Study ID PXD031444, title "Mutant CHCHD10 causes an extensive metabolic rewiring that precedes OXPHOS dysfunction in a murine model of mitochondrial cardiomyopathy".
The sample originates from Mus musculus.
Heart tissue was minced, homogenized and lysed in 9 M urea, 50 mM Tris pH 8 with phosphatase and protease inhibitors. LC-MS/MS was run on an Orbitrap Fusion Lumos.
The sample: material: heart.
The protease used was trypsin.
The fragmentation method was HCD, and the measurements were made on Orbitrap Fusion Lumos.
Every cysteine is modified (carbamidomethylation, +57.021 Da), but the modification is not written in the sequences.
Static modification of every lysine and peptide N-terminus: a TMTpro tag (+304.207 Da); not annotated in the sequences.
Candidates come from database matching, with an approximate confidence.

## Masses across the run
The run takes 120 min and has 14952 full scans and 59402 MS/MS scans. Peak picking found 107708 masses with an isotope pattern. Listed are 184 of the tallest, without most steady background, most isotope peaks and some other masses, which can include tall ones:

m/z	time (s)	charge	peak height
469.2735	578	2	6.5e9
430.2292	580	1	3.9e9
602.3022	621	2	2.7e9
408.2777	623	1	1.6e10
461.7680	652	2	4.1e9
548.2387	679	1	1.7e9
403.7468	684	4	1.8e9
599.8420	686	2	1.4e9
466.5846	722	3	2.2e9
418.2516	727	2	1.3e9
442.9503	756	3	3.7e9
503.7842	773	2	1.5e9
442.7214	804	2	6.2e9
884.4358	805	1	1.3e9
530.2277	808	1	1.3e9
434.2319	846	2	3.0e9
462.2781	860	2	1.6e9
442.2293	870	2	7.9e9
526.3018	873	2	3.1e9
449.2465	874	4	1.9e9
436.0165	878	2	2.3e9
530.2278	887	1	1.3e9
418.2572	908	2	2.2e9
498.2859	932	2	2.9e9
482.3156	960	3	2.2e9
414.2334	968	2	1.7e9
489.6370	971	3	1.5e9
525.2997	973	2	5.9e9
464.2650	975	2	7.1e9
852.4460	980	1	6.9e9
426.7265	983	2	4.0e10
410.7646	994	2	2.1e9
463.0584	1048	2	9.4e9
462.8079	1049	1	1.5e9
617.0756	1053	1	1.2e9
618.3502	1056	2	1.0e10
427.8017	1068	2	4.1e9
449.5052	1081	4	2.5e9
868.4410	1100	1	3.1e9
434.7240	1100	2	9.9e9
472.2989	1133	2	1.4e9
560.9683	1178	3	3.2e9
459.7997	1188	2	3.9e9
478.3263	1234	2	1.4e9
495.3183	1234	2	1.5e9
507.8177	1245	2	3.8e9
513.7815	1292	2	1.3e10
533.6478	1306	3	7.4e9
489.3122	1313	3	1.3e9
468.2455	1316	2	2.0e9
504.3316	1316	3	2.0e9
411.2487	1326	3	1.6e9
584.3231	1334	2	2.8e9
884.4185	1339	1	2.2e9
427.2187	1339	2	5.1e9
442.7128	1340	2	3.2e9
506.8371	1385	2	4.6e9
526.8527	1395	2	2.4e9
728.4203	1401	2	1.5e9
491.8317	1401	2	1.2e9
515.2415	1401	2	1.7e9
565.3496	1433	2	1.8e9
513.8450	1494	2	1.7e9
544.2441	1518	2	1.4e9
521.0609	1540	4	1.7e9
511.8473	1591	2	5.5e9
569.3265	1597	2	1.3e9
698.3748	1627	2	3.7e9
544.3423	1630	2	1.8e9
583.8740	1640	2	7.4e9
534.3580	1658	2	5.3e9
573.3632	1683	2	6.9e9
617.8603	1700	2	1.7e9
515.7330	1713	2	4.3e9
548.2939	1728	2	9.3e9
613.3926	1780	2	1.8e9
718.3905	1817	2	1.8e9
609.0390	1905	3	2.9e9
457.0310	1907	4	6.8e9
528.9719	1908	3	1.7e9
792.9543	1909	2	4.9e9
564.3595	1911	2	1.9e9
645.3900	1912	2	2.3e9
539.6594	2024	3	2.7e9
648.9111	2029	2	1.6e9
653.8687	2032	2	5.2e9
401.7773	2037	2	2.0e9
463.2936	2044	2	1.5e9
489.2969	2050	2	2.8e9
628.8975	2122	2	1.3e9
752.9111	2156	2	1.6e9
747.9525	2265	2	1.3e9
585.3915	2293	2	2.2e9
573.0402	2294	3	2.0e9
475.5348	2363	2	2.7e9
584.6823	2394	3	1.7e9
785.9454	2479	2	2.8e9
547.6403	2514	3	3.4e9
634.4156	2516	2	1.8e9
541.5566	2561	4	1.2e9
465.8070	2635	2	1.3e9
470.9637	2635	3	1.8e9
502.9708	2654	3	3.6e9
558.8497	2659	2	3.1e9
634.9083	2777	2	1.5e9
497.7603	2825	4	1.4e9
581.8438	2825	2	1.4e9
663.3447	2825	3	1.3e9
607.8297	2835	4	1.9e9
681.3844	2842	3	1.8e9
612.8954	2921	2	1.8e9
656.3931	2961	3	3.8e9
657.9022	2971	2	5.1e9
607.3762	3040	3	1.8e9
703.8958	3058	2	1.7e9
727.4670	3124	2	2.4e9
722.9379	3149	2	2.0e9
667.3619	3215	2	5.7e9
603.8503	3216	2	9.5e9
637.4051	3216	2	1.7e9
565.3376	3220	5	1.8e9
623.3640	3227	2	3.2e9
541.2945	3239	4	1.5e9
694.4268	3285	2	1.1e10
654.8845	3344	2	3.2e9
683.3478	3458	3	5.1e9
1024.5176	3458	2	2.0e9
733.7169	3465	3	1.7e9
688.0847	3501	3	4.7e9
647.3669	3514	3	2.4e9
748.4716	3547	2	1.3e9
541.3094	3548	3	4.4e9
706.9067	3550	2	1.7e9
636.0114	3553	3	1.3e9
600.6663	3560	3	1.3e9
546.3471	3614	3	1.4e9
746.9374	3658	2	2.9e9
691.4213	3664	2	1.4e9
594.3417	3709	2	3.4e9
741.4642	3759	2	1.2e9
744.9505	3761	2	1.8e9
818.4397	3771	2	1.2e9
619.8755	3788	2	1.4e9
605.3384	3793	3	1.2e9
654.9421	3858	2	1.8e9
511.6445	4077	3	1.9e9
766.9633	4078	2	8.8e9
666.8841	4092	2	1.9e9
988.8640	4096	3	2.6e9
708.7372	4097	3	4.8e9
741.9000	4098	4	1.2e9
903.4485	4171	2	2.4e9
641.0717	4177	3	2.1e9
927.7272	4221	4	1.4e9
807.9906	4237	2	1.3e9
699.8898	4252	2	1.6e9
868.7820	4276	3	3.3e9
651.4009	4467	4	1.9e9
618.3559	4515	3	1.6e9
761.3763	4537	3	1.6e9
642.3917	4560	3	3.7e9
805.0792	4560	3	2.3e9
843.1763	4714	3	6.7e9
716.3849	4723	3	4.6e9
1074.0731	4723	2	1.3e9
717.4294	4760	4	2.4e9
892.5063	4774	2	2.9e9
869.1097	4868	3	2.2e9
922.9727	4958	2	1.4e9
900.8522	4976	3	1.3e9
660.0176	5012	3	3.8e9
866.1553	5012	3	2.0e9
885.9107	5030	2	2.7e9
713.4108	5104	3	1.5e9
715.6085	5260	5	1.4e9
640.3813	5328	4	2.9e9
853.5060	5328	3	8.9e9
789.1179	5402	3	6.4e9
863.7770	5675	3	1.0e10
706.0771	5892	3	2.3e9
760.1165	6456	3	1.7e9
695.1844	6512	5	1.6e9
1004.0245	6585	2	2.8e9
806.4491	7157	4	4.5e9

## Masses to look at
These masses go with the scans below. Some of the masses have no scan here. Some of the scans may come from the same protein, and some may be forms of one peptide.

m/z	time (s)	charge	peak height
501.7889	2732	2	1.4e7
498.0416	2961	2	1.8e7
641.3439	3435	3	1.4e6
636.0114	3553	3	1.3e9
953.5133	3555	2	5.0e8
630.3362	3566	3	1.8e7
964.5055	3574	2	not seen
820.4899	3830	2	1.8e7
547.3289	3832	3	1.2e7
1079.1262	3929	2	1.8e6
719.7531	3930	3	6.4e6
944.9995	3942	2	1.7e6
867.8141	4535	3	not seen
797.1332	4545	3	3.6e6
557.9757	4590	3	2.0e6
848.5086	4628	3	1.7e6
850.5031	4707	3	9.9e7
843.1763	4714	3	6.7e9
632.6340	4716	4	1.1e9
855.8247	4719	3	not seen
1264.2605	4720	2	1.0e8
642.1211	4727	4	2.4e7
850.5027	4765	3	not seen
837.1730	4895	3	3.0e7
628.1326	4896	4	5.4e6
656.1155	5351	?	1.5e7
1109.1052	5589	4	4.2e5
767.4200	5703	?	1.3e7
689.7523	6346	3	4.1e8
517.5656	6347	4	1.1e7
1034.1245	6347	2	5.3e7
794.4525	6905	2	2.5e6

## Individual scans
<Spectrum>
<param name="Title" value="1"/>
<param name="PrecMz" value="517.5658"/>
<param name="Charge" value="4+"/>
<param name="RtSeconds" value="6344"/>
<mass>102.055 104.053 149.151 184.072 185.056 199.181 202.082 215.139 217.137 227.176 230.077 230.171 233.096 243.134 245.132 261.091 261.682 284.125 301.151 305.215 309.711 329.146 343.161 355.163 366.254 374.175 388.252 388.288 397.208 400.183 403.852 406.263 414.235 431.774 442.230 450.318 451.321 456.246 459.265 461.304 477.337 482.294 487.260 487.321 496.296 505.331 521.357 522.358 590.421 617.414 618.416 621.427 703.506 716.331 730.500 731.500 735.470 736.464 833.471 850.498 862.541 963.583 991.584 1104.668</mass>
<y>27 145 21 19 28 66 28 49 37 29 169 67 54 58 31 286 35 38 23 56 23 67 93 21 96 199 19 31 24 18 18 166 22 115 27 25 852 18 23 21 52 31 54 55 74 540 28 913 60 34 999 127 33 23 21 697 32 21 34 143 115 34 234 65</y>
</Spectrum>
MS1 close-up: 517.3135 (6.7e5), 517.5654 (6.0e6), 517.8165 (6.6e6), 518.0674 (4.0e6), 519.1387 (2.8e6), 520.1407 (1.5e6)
Fragment matches: 451.321 y1+ +K, 522.358 y2+ +A, 261.682 y2++, 621.427 y3+ +V, 735.470 y4+ +N, 850.498 y5+ +N[Deamidated], 963.583 y6+ +I, 482.294 y6++, 406.263 b1+ +T, 505.331 b2+ +V, 618.416 b3+ +L, 731.500 b4+ +I, 862.541 b5+ +M, 991.584 b6+ +E, 1104.668 b7+ +L, 833.471 y5-NH3+, 487.321 b2-H2O+, 477.337 a2+, 590.421 a3+, 703.506 a4+, 199.181 internal LI-CO, 202.082 internal N[Deamidated]N-CO, 215.139 internal EL-CO, 217.137 internal IM-CO, 227.176 internal LI, 230.077 internal N[Deamidated]N, 233.096 internal ME-CO, 243.134 internal EL, 245.132 internal IM, 261.091 internal ME, 329.146 internal N[Deamidated]NV, 343.161 internal IN[Deamidated]N, 374.175 internal IME, 400.183 internal N[Deamidated]NVA, 442.230 internal IN[Deamidated]NV, 456.246 internal LIN[Deamidated]N, 487.260 internal LIME, 102.055 imm. E, 104.053 imm. M, 305.215 whole tag
Proposed sequence: TVLIMELIN[Deamidated]NVAK
Confidence in the match: 70%
Alternatives: TVLIMELINN[Deamidated]VAK (prob. 30%)
Too few site-determining ions to place the modification firmly.
Source protein: ATP synthase F(1) complex catalytic subunit beta, mitochondrial (Atp5f1b, P56480)

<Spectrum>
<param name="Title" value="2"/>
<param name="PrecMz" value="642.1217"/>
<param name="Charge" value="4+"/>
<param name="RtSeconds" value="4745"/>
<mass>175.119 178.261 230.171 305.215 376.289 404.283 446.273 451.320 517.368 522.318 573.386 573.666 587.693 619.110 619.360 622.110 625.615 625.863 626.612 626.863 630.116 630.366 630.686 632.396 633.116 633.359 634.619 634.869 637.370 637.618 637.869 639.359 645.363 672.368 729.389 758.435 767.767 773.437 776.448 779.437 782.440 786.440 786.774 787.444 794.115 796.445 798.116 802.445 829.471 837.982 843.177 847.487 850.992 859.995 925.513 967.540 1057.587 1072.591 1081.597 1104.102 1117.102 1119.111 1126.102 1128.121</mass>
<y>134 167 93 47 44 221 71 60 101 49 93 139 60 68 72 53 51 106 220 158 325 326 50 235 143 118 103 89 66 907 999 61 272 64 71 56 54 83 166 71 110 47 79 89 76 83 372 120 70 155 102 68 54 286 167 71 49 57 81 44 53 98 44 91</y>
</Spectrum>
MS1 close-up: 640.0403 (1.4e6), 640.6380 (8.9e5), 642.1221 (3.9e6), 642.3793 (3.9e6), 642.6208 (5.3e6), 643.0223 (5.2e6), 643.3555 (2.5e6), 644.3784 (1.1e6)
Fragment matches: no ion series assigned
Proposed sequence: no reliable match

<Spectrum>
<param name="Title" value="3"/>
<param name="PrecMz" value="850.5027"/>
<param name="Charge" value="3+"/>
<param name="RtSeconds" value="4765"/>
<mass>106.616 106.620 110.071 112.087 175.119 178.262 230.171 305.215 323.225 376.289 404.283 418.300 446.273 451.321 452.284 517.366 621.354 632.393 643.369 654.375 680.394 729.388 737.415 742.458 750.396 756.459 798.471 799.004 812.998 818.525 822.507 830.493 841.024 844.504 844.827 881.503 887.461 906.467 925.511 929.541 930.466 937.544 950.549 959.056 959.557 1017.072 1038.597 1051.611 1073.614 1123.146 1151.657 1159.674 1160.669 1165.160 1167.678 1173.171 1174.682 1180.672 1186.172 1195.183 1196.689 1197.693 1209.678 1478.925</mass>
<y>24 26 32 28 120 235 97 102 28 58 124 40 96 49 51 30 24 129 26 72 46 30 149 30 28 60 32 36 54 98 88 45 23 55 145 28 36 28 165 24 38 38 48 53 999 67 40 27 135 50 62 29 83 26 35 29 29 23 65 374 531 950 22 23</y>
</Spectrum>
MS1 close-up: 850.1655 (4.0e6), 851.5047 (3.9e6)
Fragment matches: 175.119 y1+ +R, 446.273 y4+ +TLG, 729.388 y7+ +GPE, 925.511 y9+ +PV, 1038.597 y10+ +I, 841.024 y13++ +PIK, 1017.072 y17++, 1073.614 y18++ +L, 404.283 b1+ +V, 517.366 b2+ +L, 654.375 b3+ +D[Cation:Na], 756.459 b9++, 812.998 b10++ +I, 1159.674 b17++, 376.289 a1+, 844.504 parent-H2O+++, 844.827 parent-NH3+++, 112.087 imm. R-NH3, 305.215 whole tag
Proposed sequence: VLDSGAPIKIPVGPETLGR, carrying a sodium ion in place of a proton (+21.982 Da) at an undetermined site
Confidence in the match: 90%
Source protein: ATP synthase F(1) complex catalytic subunit beta, mitochondrial (Atp5f1b, P56480)

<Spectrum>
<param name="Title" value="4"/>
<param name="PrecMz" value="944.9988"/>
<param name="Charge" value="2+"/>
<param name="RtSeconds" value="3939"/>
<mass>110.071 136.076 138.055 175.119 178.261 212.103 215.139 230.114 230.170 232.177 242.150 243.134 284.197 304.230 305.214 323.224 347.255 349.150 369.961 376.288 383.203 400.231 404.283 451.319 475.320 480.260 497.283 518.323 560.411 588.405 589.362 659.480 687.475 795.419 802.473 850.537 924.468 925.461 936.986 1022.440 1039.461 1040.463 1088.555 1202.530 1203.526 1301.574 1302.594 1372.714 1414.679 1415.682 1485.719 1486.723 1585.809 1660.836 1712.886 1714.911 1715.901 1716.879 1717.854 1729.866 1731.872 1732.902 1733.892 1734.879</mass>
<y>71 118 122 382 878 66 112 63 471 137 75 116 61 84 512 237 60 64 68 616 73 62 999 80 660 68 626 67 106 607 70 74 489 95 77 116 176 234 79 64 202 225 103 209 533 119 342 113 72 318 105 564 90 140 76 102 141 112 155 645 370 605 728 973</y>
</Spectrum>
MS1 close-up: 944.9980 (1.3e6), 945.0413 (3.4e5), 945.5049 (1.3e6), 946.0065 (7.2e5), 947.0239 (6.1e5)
Fragment matches: 175.119 y1+ +R, 400.231 y4+ +PGA, 497.283 y5+ +P, 1039.461 y10+, 1202.530 y11+ +Y, 1414.679 y13+ +LV, 1485.719 y14+ +A, 404.283 b1+ +V, 475.320 b2+ +A, 588.405 b3+ +L, 687.475 b4+ +V, 850.537 b5+ +Y, 383.203 y4-NH3+, 480.260 y5-NH3+, 1022.440 y10-NH3+, 376.288 a1+, 560.411 a3+, 659.480 a4+, 284.197 internal ALV, 349.150 internal YGQ, 136.076 imm. Y, 305.214 whole tag, 1040.463 y10+ 13C
Proposed sequence: VALVYGQMN[Ammonia-loss]EPPGAR
Confidence in the match: 45%
Alternatives: VALVYGQ[Ammonia-loss]MNEPPGAR (prob. 25%)
Too few site-determining ions to place the modification firmly.
Source protein: ATP synthase F(1) complex catalytic subunit beta, mitochondrial (Atp5f1b, P56480), if the peptide is right

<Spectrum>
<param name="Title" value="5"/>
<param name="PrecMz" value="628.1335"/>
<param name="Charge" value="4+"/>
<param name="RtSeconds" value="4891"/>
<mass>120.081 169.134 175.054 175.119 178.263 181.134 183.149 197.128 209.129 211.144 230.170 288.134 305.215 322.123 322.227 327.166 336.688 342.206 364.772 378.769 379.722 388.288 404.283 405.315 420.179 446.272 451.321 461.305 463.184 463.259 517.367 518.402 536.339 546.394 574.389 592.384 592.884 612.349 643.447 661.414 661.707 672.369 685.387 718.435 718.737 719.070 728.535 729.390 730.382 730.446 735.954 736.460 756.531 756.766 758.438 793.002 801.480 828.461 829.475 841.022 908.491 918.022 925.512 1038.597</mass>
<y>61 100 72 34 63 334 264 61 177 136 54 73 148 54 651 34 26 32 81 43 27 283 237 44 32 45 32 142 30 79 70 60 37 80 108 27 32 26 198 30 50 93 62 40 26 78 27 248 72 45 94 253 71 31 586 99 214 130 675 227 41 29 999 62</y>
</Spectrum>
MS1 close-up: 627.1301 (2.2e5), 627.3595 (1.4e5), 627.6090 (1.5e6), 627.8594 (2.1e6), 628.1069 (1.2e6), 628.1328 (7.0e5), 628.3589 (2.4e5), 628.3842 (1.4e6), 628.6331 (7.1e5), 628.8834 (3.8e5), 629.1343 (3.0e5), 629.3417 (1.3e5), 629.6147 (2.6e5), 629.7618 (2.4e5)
Against scan 3, the neutral mass is about 39.98 Da lighter. The peaks in common include scan 3's b1+, b2+, y1+, y4+, y7+, y9+, y10+ and y13++. Moved by the same mass, divided by the ion's charge: scan 3's b9++ to 736.460, b10++ to 793.002.
Fragment matches: 175.119 y1+ +R, 446.272 y4+ +TLG, 672.369 y6+ +PE, 336.688 y6++, 729.390 y7+ +G, 828.461 y8+ +V, 925.512 y9+ +P, 463.259 y9++, 1038.597 y10+ +I, 735.954 y11++ +K, 841.022 y13++ +PI, 404.283 b1+ +V, 517.367 b2+ +L, 758.438 b5+ +D[Dehydrated]SG, 829.475 b6+ +A, 736.460 b9++ +PIK, 793.002 b10++ +I, 908.491 y9-NH3+, 730.446 a5+, 801.480 a6+, 169.134 internal PV-CO, 183.149 internal PI-CO, 197.128 internal PV, 211.144 internal PI, 518.402 internal IK-CO, 546.394 internal IK, 643.447 internal PIK, 756.531 internal PIKI, 305.215 whole tag
Proposed sequence: VLD[Dehydrated]SGAPIKIPVGPETLGR
Confidence in the match: 55%
Alternatives: VLDS[Dehydrated]GAPIKIPVGPETLGR (prob. 35%)
Too few site-determining ions to place the modification firmly.
Source protein: ATP synthase F(1) complex catalytic subunit beta, mitochondrial (Atp5f1b, P56480)

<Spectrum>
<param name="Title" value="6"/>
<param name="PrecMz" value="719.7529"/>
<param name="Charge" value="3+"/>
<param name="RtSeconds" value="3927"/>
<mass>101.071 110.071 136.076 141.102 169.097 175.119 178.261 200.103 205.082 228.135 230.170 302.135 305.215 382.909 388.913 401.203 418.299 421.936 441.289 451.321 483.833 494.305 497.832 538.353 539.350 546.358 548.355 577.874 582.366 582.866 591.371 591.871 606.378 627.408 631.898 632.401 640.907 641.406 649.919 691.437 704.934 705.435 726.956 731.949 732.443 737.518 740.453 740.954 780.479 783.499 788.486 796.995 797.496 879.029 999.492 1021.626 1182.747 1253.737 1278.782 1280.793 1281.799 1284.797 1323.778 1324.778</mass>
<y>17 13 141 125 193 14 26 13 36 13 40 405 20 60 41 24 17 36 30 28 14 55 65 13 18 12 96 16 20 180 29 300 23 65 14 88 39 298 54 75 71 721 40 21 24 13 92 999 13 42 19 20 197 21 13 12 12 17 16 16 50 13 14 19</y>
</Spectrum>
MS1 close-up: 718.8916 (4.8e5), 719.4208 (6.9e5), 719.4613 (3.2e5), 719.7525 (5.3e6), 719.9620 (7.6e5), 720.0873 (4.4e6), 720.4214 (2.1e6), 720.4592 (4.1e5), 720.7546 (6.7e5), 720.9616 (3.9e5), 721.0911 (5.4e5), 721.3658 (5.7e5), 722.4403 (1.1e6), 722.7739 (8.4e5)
Fragment matches: 205.082 y2+ +AD, 302.135 y3+ +P, 401.203 y4+ +V, 737.518 b1+ +K, 441.289 b3++ +GS, 497.832 b4++ +I, 548.355 b5++ +T, 591.871 b6++ +S, 1281.799 b7+ +V, 641.406 b7++, 705.435 b8++ +Q, 740.954 b9++ +A, 797.496 b10++ +I, 879.029 b11++ +Y, 539.350 b5-H2O++, 582.866 b6-H2O++, 632.401 b7-H2O++, 731.949 b9-H2O++, 732.443 b9-NH3++, 788.486 b10-H2O++, 141.102 internal PA-CO, 169.097 internal PA, 200.103 internal QA, 228.135 internal VQ, 101.071 imm. Q, 136.076 imm. Y, 305.215 whole tag
Proposed sequence: KGSITSVQAIYVPAD
Confidence in the match: 99%
Source protein: ATP synthase F(1) complex catalytic subunit beta, mitochondrial (Atp5f1b, P56480)

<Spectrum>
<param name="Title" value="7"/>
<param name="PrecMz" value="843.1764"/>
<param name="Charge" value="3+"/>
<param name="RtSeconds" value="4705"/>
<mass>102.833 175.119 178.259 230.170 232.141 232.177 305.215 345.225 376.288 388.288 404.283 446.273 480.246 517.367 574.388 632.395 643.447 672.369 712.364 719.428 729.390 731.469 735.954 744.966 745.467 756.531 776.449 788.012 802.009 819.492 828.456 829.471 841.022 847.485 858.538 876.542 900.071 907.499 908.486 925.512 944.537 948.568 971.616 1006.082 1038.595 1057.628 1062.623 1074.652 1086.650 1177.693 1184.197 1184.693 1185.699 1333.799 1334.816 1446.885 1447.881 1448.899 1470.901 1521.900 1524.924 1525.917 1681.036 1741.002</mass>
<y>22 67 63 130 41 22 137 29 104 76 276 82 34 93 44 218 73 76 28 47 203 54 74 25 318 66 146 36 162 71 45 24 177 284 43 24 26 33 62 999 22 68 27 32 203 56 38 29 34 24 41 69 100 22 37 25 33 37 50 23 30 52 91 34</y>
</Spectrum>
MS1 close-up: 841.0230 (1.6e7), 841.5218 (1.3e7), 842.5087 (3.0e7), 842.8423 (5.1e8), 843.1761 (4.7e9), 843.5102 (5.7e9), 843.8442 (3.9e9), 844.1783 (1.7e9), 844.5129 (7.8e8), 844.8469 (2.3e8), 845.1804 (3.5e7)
Compared with scan 3, this peptide measures about 21.98 Da lighter. Shared peaks include scan 3's b1+, b2+, y1+, y4+, y7+, y9+, y10+ and y13++. Moved by the same mass, divided by the ion's charge: that scan's b3+ to 632.395, b9++ to 745.467, b10++ to 802.009, y17++ to 1006.082, y18++ to 1062.623.
Fragment matches: 175.119 y1+ +R, 232.141 y2+ +G, 345.225 y3+ +L, 446.273 y4+ +T, 672.369 y6+ +PE, 729.390 y7+ +G, 828.456 y8+ +V, 925.512 y9+ +P, 1038.595 y10+ +I, 1470.901 y11+ +K, 735.954 y11++, 1681.036 y13+ +PI, 841.022 y13++, 876.542 y14++ +A, 948.568 y16++ +SG, 1006.082 y17++ +D, 1062.623 y18++ +L, 404.283 b1+ +V, 517.367 b2+ +L, 632.395 b3+ +D, 719.428 b4+ +S, 776.449 b5+ +G, 847.485 b6+ +A, 944.537 b7+ +P, 1057.628 b8+ +I, 745.467 b9++ +K, 802.009 b10++ +I, 900.071 b12++ +PV, 712.364 y7-NH3+, 907.499 y9-H2O+, 908.486 y9-NH3+, 829.471 b6-H2O+, 376.288 a1+, 819.492 a6+, 480.246 internal PVGPE, 643.447 internal PIK, 756.531 internal PIKI, 305.215 whole tag
Proposed sequence: VLDSGAPIKIPVGPETLGR
Confidence in the match: 99%
Source protein: ATP synthase F(1) complex catalytic subunit beta, mitochondrial (Atp5f1b, P56480)

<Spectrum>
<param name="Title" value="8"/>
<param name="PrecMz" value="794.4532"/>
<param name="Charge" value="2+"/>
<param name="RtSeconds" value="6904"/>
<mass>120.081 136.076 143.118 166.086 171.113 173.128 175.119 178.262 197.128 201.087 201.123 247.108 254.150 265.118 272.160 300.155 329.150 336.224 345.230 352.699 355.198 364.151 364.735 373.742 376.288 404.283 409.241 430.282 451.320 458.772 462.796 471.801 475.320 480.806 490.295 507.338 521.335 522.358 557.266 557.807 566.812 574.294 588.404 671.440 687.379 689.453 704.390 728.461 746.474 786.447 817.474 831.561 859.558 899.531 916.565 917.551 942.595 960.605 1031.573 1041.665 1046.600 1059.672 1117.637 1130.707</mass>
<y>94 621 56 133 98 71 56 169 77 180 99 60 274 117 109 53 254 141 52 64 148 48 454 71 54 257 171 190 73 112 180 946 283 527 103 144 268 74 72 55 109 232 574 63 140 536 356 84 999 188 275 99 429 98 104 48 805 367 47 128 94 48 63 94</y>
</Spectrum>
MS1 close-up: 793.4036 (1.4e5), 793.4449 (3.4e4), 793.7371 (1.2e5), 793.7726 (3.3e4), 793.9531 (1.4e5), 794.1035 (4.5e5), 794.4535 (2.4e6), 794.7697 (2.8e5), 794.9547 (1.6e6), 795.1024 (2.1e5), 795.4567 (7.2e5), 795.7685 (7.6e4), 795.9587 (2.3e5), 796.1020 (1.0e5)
Fragment matches: 166.086 y1+ +F, 329.150 y2+ +Y, 404.283 b1+ +V, 475.320 b2+ +A, 588.404 b3+ +L, 689.453 b4+ +T, 746.474 b5+ +G, 859.558 b6+ +L, 960.605 b7+ +T, 1059.672 b8+ +V, 1130.707 b9+ +A, 671.440 b4-H2O+, 728.461 b5-H2O+, 942.595 b7-H2O+, 1041.665 b8-H2O+, 376.288 a1+, 831.561 a6+, 143.118 internal GL-CO, 171.113 internal GL, 173.128 internal TV-CO, 201.087 internal AE, 201.123 internal TV, 254.150 internal LTG-H2O, 272.160 internal LTG, 300.155 internal VAE, 364.151 internal AEY, 120.081 imm. F, 136.076 imm. Y
Proposed sequence: VALTGLTVAEYF
Confidence in the match: 99%
Source protein: ATP synthase F(1) complex catalytic subunit beta, mitochondrial (Atp5f1b, P56480)

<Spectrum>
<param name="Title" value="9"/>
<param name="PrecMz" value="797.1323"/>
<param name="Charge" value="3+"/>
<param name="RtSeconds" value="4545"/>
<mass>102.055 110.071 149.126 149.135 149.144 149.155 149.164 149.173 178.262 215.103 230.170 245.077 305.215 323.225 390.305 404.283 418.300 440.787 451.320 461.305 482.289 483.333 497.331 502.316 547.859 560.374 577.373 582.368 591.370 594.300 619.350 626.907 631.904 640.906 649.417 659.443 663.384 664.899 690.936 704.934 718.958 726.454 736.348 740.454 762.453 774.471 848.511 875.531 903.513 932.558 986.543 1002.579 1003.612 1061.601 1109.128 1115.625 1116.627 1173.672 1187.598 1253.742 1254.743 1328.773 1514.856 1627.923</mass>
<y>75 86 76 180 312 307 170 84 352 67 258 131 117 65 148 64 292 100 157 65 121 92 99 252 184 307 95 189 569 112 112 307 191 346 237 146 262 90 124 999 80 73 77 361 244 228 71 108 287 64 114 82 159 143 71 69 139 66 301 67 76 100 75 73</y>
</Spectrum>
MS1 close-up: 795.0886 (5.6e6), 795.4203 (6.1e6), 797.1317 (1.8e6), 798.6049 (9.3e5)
Fragment matches: 451.320 y1+ +K, 502.316 y6++, 664.899 y9++ +PID, 1514.856 y11+ +GE, 1627.923 y12+ +I, 986.543 y15++ +MNV, 418.300 b1+ +I, 663.384 b3+ +MN, 762.453 b4+ +V, 875.531 b5+ +I, 932.558 b6+ +G, 1061.601 b7+ +E, 1253.742 b9-H2O+, 390.305 a1+, 102.055 imm. E, 305.215 whole tag, 1254.743 b9-H2O+ 13C
Proposed sequence: IMNVIGEPIDERGPIK
Confidence in the match: 99%
Source protein: ATP synthase F(1) complex catalytic subunit beta, mitochondrial (Atp5f1b, P56480)

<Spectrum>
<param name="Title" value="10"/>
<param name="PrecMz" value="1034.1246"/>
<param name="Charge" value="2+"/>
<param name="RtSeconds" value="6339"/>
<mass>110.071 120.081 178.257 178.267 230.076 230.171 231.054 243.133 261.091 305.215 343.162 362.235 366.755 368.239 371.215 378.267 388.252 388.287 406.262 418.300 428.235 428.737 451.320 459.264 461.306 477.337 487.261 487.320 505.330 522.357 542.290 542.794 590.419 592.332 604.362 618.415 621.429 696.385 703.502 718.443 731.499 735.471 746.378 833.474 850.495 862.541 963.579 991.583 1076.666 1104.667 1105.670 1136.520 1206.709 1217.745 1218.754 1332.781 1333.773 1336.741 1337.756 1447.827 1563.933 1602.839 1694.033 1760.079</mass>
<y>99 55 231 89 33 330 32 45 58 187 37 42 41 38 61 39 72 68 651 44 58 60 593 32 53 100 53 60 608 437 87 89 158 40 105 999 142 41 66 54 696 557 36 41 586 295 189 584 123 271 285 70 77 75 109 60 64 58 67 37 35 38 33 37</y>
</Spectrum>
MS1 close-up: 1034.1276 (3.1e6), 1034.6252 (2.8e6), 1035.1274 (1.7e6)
Fragment matches: 451.320 y1+ +K, 522.357 y2+ +A, 621.429 y3+ +V, 735.471 y4+ +N, 850.495 y5+ +N[Deamidated], 963.579 y6+ +I, 1076.666 y7+ +L, 1336.741 y9+ +ME, 406.262 b1+ +T, 505.330 b2+ +V, 618.415 b3+ +L, 731.499 b4+ +I, 862.541 b5+ +M, 991.583 b6+ +E, 1104.667 b7+ +L, 1217.745 b8+ +I, 1332.781 b9+ +N[Deamidated], 718.443 y4-NH3+, 833.474 y5-NH3+, 487.320 b2-H2O+, 378.267 a1+, 477.337 a2+, 590.419 a3+, 703.502 a4+, 230.076 internal N[Deamidated]N, 243.133 internal EL, 261.091 internal ME, 343.162 internal IN[Deamidated]N, 487.261 internal LIME, 305.215 whole tag, 1105.670 b7+ 13C, 1218.754 b8+ 13C, 1333.773 b9+ 13C
Proposed sequence: TVLIMELIN[Deamidated]NVAK
Confidence in the match: 99%
Source protein: ATP synthase F(1) complex catalytic subunit beta, mitochondrial (Atp5f1b, P56480)

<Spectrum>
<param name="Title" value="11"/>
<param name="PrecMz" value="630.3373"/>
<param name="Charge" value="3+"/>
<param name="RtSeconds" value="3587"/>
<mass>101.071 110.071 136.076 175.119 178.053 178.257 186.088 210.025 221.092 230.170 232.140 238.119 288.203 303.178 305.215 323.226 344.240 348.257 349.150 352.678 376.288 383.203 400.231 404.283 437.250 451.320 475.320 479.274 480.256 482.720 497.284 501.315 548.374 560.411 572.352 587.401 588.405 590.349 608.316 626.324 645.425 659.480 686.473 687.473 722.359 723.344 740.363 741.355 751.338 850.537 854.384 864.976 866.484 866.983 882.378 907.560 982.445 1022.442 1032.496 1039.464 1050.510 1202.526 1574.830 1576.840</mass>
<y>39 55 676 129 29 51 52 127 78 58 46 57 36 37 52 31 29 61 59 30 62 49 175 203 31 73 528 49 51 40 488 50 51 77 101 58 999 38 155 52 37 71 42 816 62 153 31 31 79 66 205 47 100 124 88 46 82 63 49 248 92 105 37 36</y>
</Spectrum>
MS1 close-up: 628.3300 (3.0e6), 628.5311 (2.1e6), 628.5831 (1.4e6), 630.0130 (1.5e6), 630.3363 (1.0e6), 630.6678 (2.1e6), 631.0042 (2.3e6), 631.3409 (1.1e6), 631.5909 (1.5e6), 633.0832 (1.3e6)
Fragment matches: 175.119 y1+ +R, 303.178 y3+ +GA, 400.231 y4+ +P, 497.284 y5+ +P, 626.324 y6+ +E, 723.344 y7+ +N[Ammonia-loss], 854.384 y8+ +M, 982.445 y9+ +Q, 1039.464 y10+ +G, 1202.526 y11+ +Y, 404.283 b1+ +V, 475.320 b2+ +A, 588.405 b3+ +L, 687.473 b4+ +V, 850.537 b5+ +Y, 907.560 b6+ +G, 383.203 y4-NH3+, 480.256 y5-NH3+, 608.316 y6-H2O+, 482.720 y9-H2O++, 1022.442 y10-NH3+, 376.288 a1+, 560.411 a3+, 659.480 a4+, 186.088 internal GQ, 221.092 internal YG, 349.150 internal YGQ, 101.071 imm. Q, 136.076 imm. Y, 305.215 whole tag
Proposed sequence: VALVYGQMN[Ammonia-loss]EPPGAR
Confidence in the match: 50%
Alternatives: VALVYGQ[Ammonia-loss]MNEPPGAR (prob. 20%)
Too few site-determining ions to place the modification firmly.
Source protein: ATP synthase F(1) complex catalytic subunit beta, mitochondrial (Atp5f1b, P56480), if the peptide is right

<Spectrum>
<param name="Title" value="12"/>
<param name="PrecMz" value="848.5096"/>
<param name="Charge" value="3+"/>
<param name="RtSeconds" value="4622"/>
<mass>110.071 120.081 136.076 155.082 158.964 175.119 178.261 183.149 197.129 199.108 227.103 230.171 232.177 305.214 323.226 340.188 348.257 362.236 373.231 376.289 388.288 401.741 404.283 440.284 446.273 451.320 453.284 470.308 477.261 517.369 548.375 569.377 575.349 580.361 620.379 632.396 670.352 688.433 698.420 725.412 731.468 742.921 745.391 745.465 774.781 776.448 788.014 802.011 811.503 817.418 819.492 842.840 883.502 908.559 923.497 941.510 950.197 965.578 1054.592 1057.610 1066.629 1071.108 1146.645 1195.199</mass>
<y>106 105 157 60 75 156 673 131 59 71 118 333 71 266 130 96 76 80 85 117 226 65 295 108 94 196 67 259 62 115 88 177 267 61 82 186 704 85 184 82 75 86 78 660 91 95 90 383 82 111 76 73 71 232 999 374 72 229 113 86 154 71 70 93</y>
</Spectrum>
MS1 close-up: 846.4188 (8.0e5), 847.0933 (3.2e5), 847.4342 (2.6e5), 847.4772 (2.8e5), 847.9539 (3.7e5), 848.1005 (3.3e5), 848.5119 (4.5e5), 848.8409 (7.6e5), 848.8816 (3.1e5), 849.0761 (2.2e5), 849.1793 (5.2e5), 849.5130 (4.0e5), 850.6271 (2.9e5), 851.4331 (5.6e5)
Against scan 7, the neutral mass is about 16.00 Da heavier. Recurring here: that scan's b2+, b3+, b5+, b8+, b9++, b10++, y1+ and y4+. Shifted by that mass: scan 7's y7+ to 745.391, y9+ to 941.510, y10+ to 1054.592.
Fragment matches: 175.119 y1+ +R, 446.273 y4+ +TLG, 745.391 y7+ +GP[Oxidation]E, 941.510 y9+ +PV, 1054.592 y10+ +I, 404.283 b1+ +V, 517.369 b2+ +L, 632.396 b3+ +D, 776.448 b5+ +SG, 1057.610 b8+ +API, 745.465 b9++ +K, 802.011 b10++ +I, 670.352 y6-H2O+, 923.497 y9-H2O+, 376.289 a1+, 842.840 parent-NH3+++, 197.129 internal PV, 305.214 whole tag
Proposed sequence: VLDSGAPIKIPVGP[Oxidation]ETLGR
Confidence in the match: 65%
Alternatives: VLDSGAPIKIP[Oxidation]VGPETLGR (prob. 5%)
Too few site-determining ions to place the modification firmly.
Source protein: ATP synthase F(1) complex catalytic subunit beta, mitochondrial (Atp5f1b, P56480), if the peptide is right

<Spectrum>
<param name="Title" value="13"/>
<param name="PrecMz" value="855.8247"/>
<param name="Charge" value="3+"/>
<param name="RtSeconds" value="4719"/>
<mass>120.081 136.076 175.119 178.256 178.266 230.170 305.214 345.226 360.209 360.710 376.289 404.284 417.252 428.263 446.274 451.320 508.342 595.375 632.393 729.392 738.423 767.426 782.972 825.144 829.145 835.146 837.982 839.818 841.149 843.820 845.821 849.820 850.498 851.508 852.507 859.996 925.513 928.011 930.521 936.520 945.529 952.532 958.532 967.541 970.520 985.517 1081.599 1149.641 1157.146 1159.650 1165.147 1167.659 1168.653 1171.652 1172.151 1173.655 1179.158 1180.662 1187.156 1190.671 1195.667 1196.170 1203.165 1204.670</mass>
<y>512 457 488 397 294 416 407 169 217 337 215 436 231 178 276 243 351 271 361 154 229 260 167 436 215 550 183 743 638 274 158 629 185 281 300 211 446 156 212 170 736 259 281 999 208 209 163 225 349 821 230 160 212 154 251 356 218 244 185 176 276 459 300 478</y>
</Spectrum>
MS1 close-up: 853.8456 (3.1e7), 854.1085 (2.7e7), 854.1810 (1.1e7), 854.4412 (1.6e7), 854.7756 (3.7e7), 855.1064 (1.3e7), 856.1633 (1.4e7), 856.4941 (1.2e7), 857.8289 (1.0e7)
Fragment matches: no ion series assigned
Proposed sequence: no confident match

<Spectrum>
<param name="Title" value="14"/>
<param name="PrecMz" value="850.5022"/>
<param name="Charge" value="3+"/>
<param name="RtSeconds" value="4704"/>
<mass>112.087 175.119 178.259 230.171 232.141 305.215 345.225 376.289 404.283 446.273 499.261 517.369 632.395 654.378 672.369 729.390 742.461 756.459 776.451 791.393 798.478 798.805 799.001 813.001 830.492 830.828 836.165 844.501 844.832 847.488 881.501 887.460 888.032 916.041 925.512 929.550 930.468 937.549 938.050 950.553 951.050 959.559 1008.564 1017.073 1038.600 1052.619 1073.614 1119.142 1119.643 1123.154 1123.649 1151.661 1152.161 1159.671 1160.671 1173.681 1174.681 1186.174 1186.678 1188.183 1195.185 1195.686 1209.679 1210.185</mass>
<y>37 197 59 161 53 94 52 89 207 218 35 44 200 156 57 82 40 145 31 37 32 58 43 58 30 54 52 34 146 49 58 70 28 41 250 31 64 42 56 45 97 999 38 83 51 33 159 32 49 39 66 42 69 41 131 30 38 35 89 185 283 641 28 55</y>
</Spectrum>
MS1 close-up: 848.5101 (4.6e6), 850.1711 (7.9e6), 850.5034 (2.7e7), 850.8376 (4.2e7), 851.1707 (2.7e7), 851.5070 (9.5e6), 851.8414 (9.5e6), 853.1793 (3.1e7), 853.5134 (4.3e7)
Fragment matches: no ion series assigned
Proposed sequence: unknown

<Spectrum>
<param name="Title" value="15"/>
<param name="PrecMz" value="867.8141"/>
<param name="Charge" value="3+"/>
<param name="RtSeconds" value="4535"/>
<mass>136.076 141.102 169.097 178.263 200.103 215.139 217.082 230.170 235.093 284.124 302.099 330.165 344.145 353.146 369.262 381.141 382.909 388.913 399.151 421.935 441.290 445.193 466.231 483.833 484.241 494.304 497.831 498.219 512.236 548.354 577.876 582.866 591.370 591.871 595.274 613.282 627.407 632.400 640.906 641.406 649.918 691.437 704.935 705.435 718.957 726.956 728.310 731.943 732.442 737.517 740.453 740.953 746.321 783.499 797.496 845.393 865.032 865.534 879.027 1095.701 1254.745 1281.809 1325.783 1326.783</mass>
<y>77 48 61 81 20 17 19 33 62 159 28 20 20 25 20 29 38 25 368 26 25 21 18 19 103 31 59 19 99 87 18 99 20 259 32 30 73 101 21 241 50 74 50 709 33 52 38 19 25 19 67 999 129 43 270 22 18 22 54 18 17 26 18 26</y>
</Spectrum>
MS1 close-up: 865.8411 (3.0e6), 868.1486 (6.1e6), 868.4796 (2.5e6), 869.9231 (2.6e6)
Against scan 6, this peptide measures about 444.18 Da heavier. Recurring here: scan 6's b5++, b6++, b7+, b7++, b8++, b9++, b10++ and b11++. Shifted by that mass: that scan's y3+ to 746.321 (y7+ here), y4+ to 845.393 (y8+ here).
Fragment matches: 235.093 y2+ +TD, 746.321 y7+, 845.393 y8+ +V, 737.517 b1+ +K, 369.262 b1++, 441.290 b3++ +GS, 497.831 b4++ +I, 1095.701 b5+ +T, 548.354 b5++, 591.871 b6++ +S, 1281.809 b7+ +V, 641.406 b7++, 705.435 b8++ +Q, 740.953 b9++ +A, 797.496 b10++ +I, 879.027 b11++ +Y, 217.082 y2-H2O+, 330.165 y3-H2O+, 445.193 y4-H2O+, 728.310 y7-H2O+, 582.866 b6-H2O++, 632.400 b7-H2O++, 731.943 b9-H2O++, 732.442 b9-NH3++, 141.102 internal PA-CO, 169.097 internal PA, 200.103 internal QA, 215.139 internal IT, 284.124 internal PAD, 302.099 internal ADD, 344.145 internal DDL, 399.151 internal PADD, 512.236 internal PADDL, 613.282 internal PADDLT, 136.076 imm. Y
Proposed sequence: KGSITSVQAIYVPADDLTD
Confidence in the match: 99%
Source protein: ATP synthase F(1) complex catalytic subunit beta, mitochondrial (Atp5f1b, P56480)

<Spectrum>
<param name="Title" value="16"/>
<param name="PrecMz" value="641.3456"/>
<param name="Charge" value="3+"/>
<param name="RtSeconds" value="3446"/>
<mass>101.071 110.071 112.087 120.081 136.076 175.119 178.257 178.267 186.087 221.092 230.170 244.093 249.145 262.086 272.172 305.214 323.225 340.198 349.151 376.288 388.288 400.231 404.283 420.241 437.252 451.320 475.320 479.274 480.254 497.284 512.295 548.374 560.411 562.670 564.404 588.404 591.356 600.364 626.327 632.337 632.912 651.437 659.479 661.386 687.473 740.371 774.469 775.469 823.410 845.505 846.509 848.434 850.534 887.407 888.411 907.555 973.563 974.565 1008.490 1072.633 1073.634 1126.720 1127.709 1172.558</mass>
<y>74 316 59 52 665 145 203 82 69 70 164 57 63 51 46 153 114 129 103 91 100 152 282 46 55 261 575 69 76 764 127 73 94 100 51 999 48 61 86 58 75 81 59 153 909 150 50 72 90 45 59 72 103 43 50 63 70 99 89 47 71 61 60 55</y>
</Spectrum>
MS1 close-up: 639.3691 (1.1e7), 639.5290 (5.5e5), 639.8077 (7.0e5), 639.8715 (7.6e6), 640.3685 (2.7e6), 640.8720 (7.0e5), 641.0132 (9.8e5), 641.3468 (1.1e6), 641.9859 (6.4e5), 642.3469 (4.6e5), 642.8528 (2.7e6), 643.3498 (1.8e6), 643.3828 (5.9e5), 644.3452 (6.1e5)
Fragment matches: 175.119 y1+ +R, 400.231 y4+ +PGA, 497.284 y5+ +P, 249.145 y5++, 626.327 y6+ +E, 740.371 y7+ +N, 887.407 y8+ +M[Oxidation], 404.283 b1+ +V, 475.320 b2+ +A, 588.404 b3+ +L, 687.473 b4+ +V, 850.534 b5+ +Y, 907.555 b6+ +G, 480.254 y5-NH3+, 823.410 y8-CH4SO+, 1008.490 y10-CH4SO+, 376.288 a1+, 560.411 a3+, 659.479 a4+, 186.087 internal GQ, 221.092 internal YG, 244.093 internal NE, 262.086 internal M[Oxidation]N, 349.151 internal YGQ, 101.071 imm. Q, 112.087 imm. R-NH3, 136.076 imm. Y, 305.214 whole tag
Proposed sequence: VALVYGQM[Oxidation]NEPPGAR
Confidence in the match: 99%
Source protein: ATP synthase F(1) complex catalytic subunit beta, mitochondrial (Atp5f1b, P56480)

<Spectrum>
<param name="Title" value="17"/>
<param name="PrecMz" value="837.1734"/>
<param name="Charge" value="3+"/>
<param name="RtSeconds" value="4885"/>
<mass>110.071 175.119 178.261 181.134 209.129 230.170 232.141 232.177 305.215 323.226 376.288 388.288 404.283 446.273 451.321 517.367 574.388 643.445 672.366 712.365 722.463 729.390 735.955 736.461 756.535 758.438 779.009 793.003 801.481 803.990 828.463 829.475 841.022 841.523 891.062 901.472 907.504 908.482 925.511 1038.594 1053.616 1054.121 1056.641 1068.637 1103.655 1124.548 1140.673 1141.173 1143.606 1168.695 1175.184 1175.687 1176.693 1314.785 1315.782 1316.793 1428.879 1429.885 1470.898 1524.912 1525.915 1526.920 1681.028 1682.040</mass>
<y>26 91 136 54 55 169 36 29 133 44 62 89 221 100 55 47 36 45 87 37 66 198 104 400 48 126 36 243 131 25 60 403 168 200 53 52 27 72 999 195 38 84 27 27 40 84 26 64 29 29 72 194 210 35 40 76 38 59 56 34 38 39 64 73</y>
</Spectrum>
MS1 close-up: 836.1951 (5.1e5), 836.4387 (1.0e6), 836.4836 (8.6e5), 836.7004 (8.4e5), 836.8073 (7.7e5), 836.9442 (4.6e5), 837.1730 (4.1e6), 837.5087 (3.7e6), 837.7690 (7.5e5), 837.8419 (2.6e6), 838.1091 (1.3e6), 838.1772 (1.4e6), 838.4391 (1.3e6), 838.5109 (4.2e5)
Relative to scan 7, the neutral mass is about 18.01 Da lighter. The peaks in common include scan 7's y7+, y8+, y9+, y10+, y11+, y11++, y13+ and y13++. Shifted by that mass, divided by the ion's charge: that scan's b5+ to 758.438, b6+ to 829.475, b9++ to 736.461, b10++ to 793.003, b12++ to 891.062.
Fragment matches: 175.119 y1+ +R, 232.141 y2+ +G, 446.273 y4+ +TL, 672.366 y6+ +PE, 729.390 y7+ +G, 828.463 y8+ +V, 925.511 y9+ +P, 1038.594 y10+ +I, 1470.898 y11+ +K, 735.955 y11++, 1681.028 y13+ +PI, 841.022 y13++, 1053.616 y18++, 404.283 b1+ +V, 517.367 b2+ +L, 758.438 b5+ +D[Dehydrated]SG, 829.475 b6+ +A, 736.461 b9++ +PIK, 793.003 b10++ +I, 1682.040 b11+ +P, 841.523 b11++, 891.062 b12++ +V, 712.365 y7-NH3+, 907.504 y9-H2O+, 908.482 y9-NH3+, 376.288 a1+, 801.481 a6+, 643.445 internal PIK, 756.535 internal PIKI, 305.215 whole tag, 1054.121 y18++ 13C
Proposed sequence: VLD[Dehydrated]SGAPIKIPVGPETLGR
Confidence in the match: 55%
Alternatives: VLDS[Dehydrated]GAPIKIPVGPETLGR (prob. 35%)
Too few site-determining ions to place the modification firmly.
Source protein: ATP synthase F(1) complex catalytic subunit beta, mitochondrial (Atp5f1b, P56480)

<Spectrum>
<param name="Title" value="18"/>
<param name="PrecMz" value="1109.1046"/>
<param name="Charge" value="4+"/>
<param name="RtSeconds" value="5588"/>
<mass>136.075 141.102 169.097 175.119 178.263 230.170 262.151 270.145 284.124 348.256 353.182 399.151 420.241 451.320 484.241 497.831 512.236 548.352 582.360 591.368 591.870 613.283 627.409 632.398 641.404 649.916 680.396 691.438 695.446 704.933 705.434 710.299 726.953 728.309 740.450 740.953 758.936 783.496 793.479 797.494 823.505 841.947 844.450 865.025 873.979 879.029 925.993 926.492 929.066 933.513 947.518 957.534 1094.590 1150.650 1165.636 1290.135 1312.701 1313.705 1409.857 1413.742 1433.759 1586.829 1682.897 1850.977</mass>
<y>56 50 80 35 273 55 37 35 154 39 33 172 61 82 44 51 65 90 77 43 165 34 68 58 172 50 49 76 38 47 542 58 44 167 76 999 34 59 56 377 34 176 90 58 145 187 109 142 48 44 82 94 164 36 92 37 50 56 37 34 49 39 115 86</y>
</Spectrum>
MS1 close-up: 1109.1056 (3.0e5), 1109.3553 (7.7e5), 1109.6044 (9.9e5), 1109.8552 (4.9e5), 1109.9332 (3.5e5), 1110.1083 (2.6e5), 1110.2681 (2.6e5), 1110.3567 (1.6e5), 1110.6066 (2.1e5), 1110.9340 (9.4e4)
Fragment matches: 175.119 y1+ +R, 262.151 y2+ +S, 844.450 y8+, 957.534 y9+ +L, 1094.590 y10+ +H, 1165.636 y11+ +A, 1312.701 y12+ +F, 1413.742 y13+ +T, 1682.897 y16+ +PAT, 841.947 y16++, 1850.977 y18+ +PA, 925.993 y18++, 497.831 b4++, 548.352 b5++ +T, 591.870 b6++ +S, 641.404 b7++ +V, 1409.857 b8+ +Q, 705.434 b8++, 740.953 b9++ +A, 797.494 b10++ +I, 879.029 b11++ +Y, 632.398 b7-H2O++, 141.102 internal PA-CO, 169.097 internal PA, 270.145 internal PAT, 284.124 internal PAD, 399.151 internal PADD, 512.236 internal PADDL, 613.283 internal PADDLT, 136.075 imm. Y, 926.492 y18++ 13C, 1313.705 y12+ 13C
Proposed sequence: KGSITSVQAIYVPADDLTDPAPATTFAHLD[Dehydrated]ATTVLSR
Confidence in the match: 40%
Alternatives: KGSITSVQAIYVPADDLTDPAPATTFAHLDAT[Dehydrated]TVLSR (prob. 20%); KGSITSVQAIYVPADDLTDPAPATTFAHLDATT[Dehydrated]VLSR (prob. 20%)
Too few site-determining ions to place the modification firmly.
Source protein: ATP synthase F(1) complex catalytic subunit beta, mitochondrial (Atp5f1b, P56480)

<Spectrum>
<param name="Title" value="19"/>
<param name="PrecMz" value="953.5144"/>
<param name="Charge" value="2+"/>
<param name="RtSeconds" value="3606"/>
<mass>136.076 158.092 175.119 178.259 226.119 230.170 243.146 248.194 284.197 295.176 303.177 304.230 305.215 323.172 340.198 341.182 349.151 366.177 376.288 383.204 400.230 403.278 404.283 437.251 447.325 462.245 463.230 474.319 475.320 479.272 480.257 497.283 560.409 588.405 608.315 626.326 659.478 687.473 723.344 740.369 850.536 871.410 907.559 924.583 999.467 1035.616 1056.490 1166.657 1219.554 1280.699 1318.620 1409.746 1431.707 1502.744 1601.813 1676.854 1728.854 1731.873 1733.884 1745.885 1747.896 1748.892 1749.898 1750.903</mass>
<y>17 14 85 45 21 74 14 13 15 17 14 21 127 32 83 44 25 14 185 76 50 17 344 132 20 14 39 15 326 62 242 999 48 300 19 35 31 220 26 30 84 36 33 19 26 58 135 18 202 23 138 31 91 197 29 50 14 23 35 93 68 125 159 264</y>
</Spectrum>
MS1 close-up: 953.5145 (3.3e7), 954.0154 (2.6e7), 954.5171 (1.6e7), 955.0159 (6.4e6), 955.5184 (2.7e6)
Relative to scan 16, this peptide measures about 16.00 Da lighter. Shared peaks include that scan's b4+, b5+, b6+, y1+, y4+, y5+, y6+ and y7+. Moved by the same mass: scan 16's y8+ to 871.410.
Fragment matches: 175.119 y1+ +R, 303.177 y3+ +GA, 400.230 y4+ +P, 497.283 y5+ +P, 626.326 y6+ +E, 740.369 y7+ +N, 871.410 y8+ +M, 999.467 y9+ +Q, 1056.490 y10+ +G, 1219.554 y11+ +Y, 1318.620 y12+ +V, 1431.707 y13+ +L, 1502.744 y14+ +A, 404.283 b1+ +V, 475.320 b2+ +A, 588.405 b3+ +L, 687.473 b4+ +V, 850.536 b5+ +Y, 907.559 b6+ +G, 1035.616 b7+ +Q, 1166.657 b8+ +M, 1280.699 b9+ +N, 1409.746 b10+ +E, 158.092 y1-NH3+, 383.204 y4-NH3+, 480.257 y5-NH3+, 608.315 y6-H2O+, 723.344 y7-NH3+, 376.288 a1+, 447.325 a2+, 560.409 a3+, 659.478 a4+, 226.119 internal PGA, 284.197 internal ALV, 323.172 internal PPGA, 349.151 internal YGQ, 136.076 imm. Y, 305.215 whole tag
Proposed sequence: VALVYGQMNEPPGAR
Confidence in the match: 99%
Source protein: ATP synthase F(1) complex catalytic subunit beta, mitochondrial (Atp5f1b, P56480)

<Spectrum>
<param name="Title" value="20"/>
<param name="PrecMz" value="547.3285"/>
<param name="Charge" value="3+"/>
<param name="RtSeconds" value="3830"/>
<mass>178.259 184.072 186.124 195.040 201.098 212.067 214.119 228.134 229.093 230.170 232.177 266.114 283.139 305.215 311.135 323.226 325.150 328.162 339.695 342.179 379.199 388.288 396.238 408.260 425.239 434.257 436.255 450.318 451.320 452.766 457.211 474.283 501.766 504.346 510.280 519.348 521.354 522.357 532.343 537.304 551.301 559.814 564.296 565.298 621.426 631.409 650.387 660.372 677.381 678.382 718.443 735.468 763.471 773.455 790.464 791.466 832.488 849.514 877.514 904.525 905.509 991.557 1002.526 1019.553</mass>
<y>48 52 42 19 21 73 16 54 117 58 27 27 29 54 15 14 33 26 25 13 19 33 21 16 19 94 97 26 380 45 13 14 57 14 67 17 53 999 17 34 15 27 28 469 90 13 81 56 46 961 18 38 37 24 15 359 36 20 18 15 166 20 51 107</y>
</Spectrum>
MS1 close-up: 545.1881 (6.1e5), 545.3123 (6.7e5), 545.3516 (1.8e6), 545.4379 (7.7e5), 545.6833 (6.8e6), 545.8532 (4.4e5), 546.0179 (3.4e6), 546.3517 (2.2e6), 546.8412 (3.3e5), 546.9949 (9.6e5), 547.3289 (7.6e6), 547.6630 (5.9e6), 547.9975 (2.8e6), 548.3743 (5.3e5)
Relative to scan 10, this peptide measures about 427.27 Da lighter. Recurring here: that scan's y1+, y2+, y3+ and y4+. Shifted by that mass: scan 10's b9+ to 905.509 (b5+ here).
Fragment matches: 451.320 y1+ +K, 522.357 y2+ +A, 621.426 y3+ +V, 735.468 y4+ +N, 849.514 y5+ +N, 436.255 b1+ +M, 565.298 b2+ +E, 678.382 b3+ +L, 791.466 b4+ +I, 905.509 b5+ +N, 1019.553 b6+ +N, 504.346 y2-H2O+, 718.443 y4-NH3+, 832.488 y5-NH3+, 660.372 b3-H2O+, 773.455 b4-H2O+, 1002.526 b6-NH3+, 408.260 a1+, 537.304 a2+, 650.387 a3+, 763.471 a4+, 877.514 a5+, 991.557 a6+, 186.124 internal NV-CO, 201.098 internal NN-CO, 214.119 internal NV, 228.134 internal IN, 229.093 internal NN, 328.162 internal NNV, 342.179 internal INN, 305.215 whole tag
Proposed sequence: MELINNVAK
Confidence in the match: 99%
Source protein: ATP synthase F(1) complex catalytic subunit beta, mitochondrial (Atp5f1b, P56480)

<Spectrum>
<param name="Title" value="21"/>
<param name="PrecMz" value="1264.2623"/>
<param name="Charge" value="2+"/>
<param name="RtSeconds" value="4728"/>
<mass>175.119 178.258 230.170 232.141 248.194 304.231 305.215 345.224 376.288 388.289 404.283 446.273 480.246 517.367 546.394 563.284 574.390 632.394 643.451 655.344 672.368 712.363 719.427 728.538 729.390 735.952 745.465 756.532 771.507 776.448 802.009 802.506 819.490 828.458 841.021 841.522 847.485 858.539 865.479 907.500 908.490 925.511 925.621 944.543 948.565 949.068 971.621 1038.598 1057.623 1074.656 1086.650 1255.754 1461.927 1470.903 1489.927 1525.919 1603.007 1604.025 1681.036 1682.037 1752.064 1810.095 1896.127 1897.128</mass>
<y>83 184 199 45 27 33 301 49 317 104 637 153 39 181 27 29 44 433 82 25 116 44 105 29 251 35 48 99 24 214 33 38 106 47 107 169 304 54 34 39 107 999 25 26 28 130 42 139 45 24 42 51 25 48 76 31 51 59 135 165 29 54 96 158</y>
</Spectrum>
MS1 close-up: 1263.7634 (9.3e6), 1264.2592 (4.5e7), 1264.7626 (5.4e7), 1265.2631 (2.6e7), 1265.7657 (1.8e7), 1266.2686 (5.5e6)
Same neutral mass as scan 7, at another charge and at about the same time. Recurring here: scan 7's y8+, y9+, y10+, y11+, y11++, y13+, y13++ and y16++.
Fragment matches: 175.119 y1+ +R, 232.141 y2+ +G, 345.224 y3+ +L, 446.273 y4+ +T, 672.368 y6+ +PE, 729.390 y7+ +G, 828.458 y8+ +V, 925.511 y9+ +P, 1038.598 y10+ +I, 1470.903 y11+ +K, 735.952 y11++, 1681.036 y13+ +PI, 841.021 y13++, 1752.064 y14+ +A, 1896.127 y16+ +SG, 948.565 y16++, 404.283 b1+ +V, 517.367 b2+ +L, 632.394 b3+ +D, 719.427 b4+ +S, 776.448 b5+ +G, 847.485 b6+ +A, 944.543 b7+ +P, 1057.623 b8+ +I, 1489.927 b9+ +K, 745.465 b9++, 1603.007 b10+ +I, 802.009 b10++, 655.344 y6-NH3+, 712.363 y7-NH3+, 907.500 y9-H2O+, 908.490 y9-NH3+, 1682.037 b11-H2O+, 841.522 b11-H2O++, 376.288 a1+, 819.490 a6+, 1461.927 a9+, 1255.754 parent-NH3++, 480.246 internal PVGPE, 546.394 internal IK, 643.451 internal PIK, 756.532 internal PIKI, 305.215 whole tag, 802.506 b10++ 13C, 1897.128 y16+ 13C
Proposed sequence: VLDSGAPIKIPVGPETLGR
Confidence in the match: 99%
Source protein: ATP synthase F(1) complex catalytic subunit beta, mitochondrial (Atp5f1b, P56480)

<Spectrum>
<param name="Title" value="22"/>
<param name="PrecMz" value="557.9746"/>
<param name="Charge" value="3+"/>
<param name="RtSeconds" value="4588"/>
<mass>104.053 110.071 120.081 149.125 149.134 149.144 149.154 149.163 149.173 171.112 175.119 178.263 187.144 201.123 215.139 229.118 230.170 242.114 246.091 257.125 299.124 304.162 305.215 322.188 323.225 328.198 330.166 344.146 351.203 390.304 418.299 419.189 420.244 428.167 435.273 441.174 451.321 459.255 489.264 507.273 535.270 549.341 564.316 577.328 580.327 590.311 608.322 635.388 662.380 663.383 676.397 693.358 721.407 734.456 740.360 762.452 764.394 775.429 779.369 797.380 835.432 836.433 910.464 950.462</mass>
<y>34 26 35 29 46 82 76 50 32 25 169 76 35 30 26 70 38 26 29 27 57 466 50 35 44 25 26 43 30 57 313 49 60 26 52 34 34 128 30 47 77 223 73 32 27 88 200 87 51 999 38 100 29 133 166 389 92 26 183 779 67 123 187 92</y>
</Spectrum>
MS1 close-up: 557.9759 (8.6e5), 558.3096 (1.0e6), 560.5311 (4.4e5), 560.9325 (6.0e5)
Against scan 9, the neutral mass is about 717.47 Da lighter. Recurring here: scan 9's b1+, b3+ and b4+. Moved by the same mass: that scan's y11+ to 797.380 (y7+ here), y12+ to 910.464 (y8+ here).
Fragment matches: 175.119 y1+ +R, 304.162 y2+ +E, 419.189 y3+ +D, 740.360 y6+ +E[Dehydrated]PI, 797.380 y7+ +G, 910.464 y8+ +I, 418.299 b1+ +I, 549.341 b2+ +M, 663.383 b3+ +N, 762.452 b4+ +V, 779.369 y7-H2O+, 390.304 a1+, 635.388 a3+, 734.456 a4+, 171.112 internal IG, 201.123 internal ID-CO, 229.118 internal ID, 246.091 internal MN, 104.053 imm. M, 305.215 whole tag
Proposed sequence: IMNVIGE[Dehydrated]PIDER
Confidence in the match: 75%
Alternatives: IMNVIGEPID[Dehydrated]ER (prob. 10%)
Too few site-determining ions to place the modification firmly.
Source protein: ATP synthase F(1) complex catalytic subunit beta, mitochondrial (Atp5f1b, P56480)

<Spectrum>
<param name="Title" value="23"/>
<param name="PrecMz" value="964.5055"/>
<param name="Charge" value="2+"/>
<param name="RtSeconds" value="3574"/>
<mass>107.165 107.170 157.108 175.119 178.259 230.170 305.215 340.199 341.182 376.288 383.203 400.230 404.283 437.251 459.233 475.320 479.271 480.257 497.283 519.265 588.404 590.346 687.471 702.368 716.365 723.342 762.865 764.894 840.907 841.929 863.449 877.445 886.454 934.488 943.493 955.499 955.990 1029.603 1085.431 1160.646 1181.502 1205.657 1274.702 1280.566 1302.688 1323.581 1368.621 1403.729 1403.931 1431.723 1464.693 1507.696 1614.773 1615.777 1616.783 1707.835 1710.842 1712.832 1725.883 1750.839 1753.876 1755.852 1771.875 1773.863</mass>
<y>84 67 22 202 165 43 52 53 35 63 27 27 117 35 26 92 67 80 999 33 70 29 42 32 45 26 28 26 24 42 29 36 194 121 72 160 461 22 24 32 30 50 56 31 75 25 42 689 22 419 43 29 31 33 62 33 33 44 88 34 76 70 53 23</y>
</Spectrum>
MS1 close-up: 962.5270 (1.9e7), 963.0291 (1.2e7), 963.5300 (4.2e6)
Compared with scan 19, the neutral mass is about 21.98 Da heavier. Recurring here: scan 19's b1+, b2+, b3+, b4+, y1+, y4+ and y5+. Moved by the same mass: scan 19's b10+ to 1431.723.
Fragment matches: 175.119 y1+ +R, 400.230 y4+ +PGA, 497.283 y5+ +P, 762.865 y14++, 404.283 b1+ +V, 475.320 b2+ +A, 588.404 b3+ +L, 687.471 b4+ +V, 1431.723 b10+, 1753.876 b14+, 157.108 y1-H2O+, 383.203 y4-NH3+, 480.257 y5-NH3+, 1323.581 y12-NH3+, 1507.696 y14-NH3+, 376.288 a1+, 1403.729 a10+, 1725.883 a14+, 955.499 parent-H2O++, 955.990 parent-NH3++, 305.215 whole tag
Proposed sequence: VALVYGQMNEPPGAR with a sodium ion in place of a proton (+21.982 Da); the site is not settled
Confidence in the match: 90%
Source protein: ATP synthase F(1) complex catalytic subunit beta, mitochondrial (Atp5f1b, P56480)

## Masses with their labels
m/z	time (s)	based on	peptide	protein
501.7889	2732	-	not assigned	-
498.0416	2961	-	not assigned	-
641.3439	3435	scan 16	VALVYGQM[Oxidation]NEPPGAR	Atp5f1b
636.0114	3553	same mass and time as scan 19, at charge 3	VALVYGQMNEPPGAR	Atp5f1b
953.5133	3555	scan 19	VALVYGQMNEPPGAR	Atp5f1b
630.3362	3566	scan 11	VALVYGQMN[Ammonia-loss]EPPGAR (uncertain)	Atp5f1b, if the peptide is right
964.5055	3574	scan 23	VALVYGQMNEPPGAR, carrying a sodium ion in place of a proton (+21.982 Da) at an undetermined site	Atp5f1b
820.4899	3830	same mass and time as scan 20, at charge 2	MELINNVAK	Atp5f1b
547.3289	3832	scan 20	MELINNVAK	Atp5f1b
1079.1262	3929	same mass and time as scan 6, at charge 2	KGSITSVQAIYVPAD	Atp5f1b
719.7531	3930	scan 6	KGSITSVQAIYVPAD	Atp5f1b
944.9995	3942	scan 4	VALVYGQMN[Ammonia-loss]EPPGAR (only a guess)	Atp5f1b, if the peptide is right
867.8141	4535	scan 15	KGSITSVQAIYVPADDLTD	Atp5f1b
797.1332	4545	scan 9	IMNVIGEPIDERGPIK	Atp5f1b
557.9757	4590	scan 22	IMNVIGE[Dehydrated]PIDER (site uncertain)	Atp5f1b
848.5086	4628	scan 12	VLDSGAPIKIPVGP[Oxidation]ETLGR (uncertain)	Atp5f1b, if the peptide is right
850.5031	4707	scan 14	not assigned	-
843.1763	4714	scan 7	VLDSGAPIKIPVGPETLGR	Atp5f1b
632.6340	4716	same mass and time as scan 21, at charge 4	VLDSGAPIKIPVGPETLGR	Atp5f1b
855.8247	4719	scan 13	not assigned	-
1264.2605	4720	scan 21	VLDSGAPIKIPVGPETLGR	Atp5f1b
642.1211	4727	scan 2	not assigned	-
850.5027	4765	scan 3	VLDSGAPIKIPVGPETLGR, carrying a sodium ion in place of a proton (+21.982 Da) at an undetermined site	Atp5f1b
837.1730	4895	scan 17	VLD[Dehydrated]SGAPIKIPVGPETLGR (site uncertain)	Atp5f1b
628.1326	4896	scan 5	VLD[Dehydrated]SGAPIKIPVGPETLGR (site uncertain)	Atp5f1b
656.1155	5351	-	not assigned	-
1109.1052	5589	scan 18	KGSITSVQAIYVPADDLTDPAPATTFAHLD[Dehydrated]ATTVLSR (site uncertain)	Atp5f1b
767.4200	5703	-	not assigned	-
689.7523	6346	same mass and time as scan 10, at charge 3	TVLIMELIN[Deamidated]NVAK	Atp5f1b
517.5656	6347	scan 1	TVLIMELIN[Deamidated]NVAK (site uncertain)	Atp5f1b
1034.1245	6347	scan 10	TVLIMELIN[Deamidated]NVAK	Atp5f1b
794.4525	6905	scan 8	VALTGLTVAEYF	Atp5f1b

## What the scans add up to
- Scans 1, 3, 5, 6, 7, 8, 9, 10, 15, 16, 17, 18, 19, 20, 21, 22 and 23: 10 peptides of ATP synthase F(1) complex catalytic subunit beta, mitochondrial (Atp5f1b, P56480). These scans cover residues 125-159, 213-225, 265-279, 282-293 and 351-387 of its 529 residues. Scans 4, 11 and 12 may belong here too.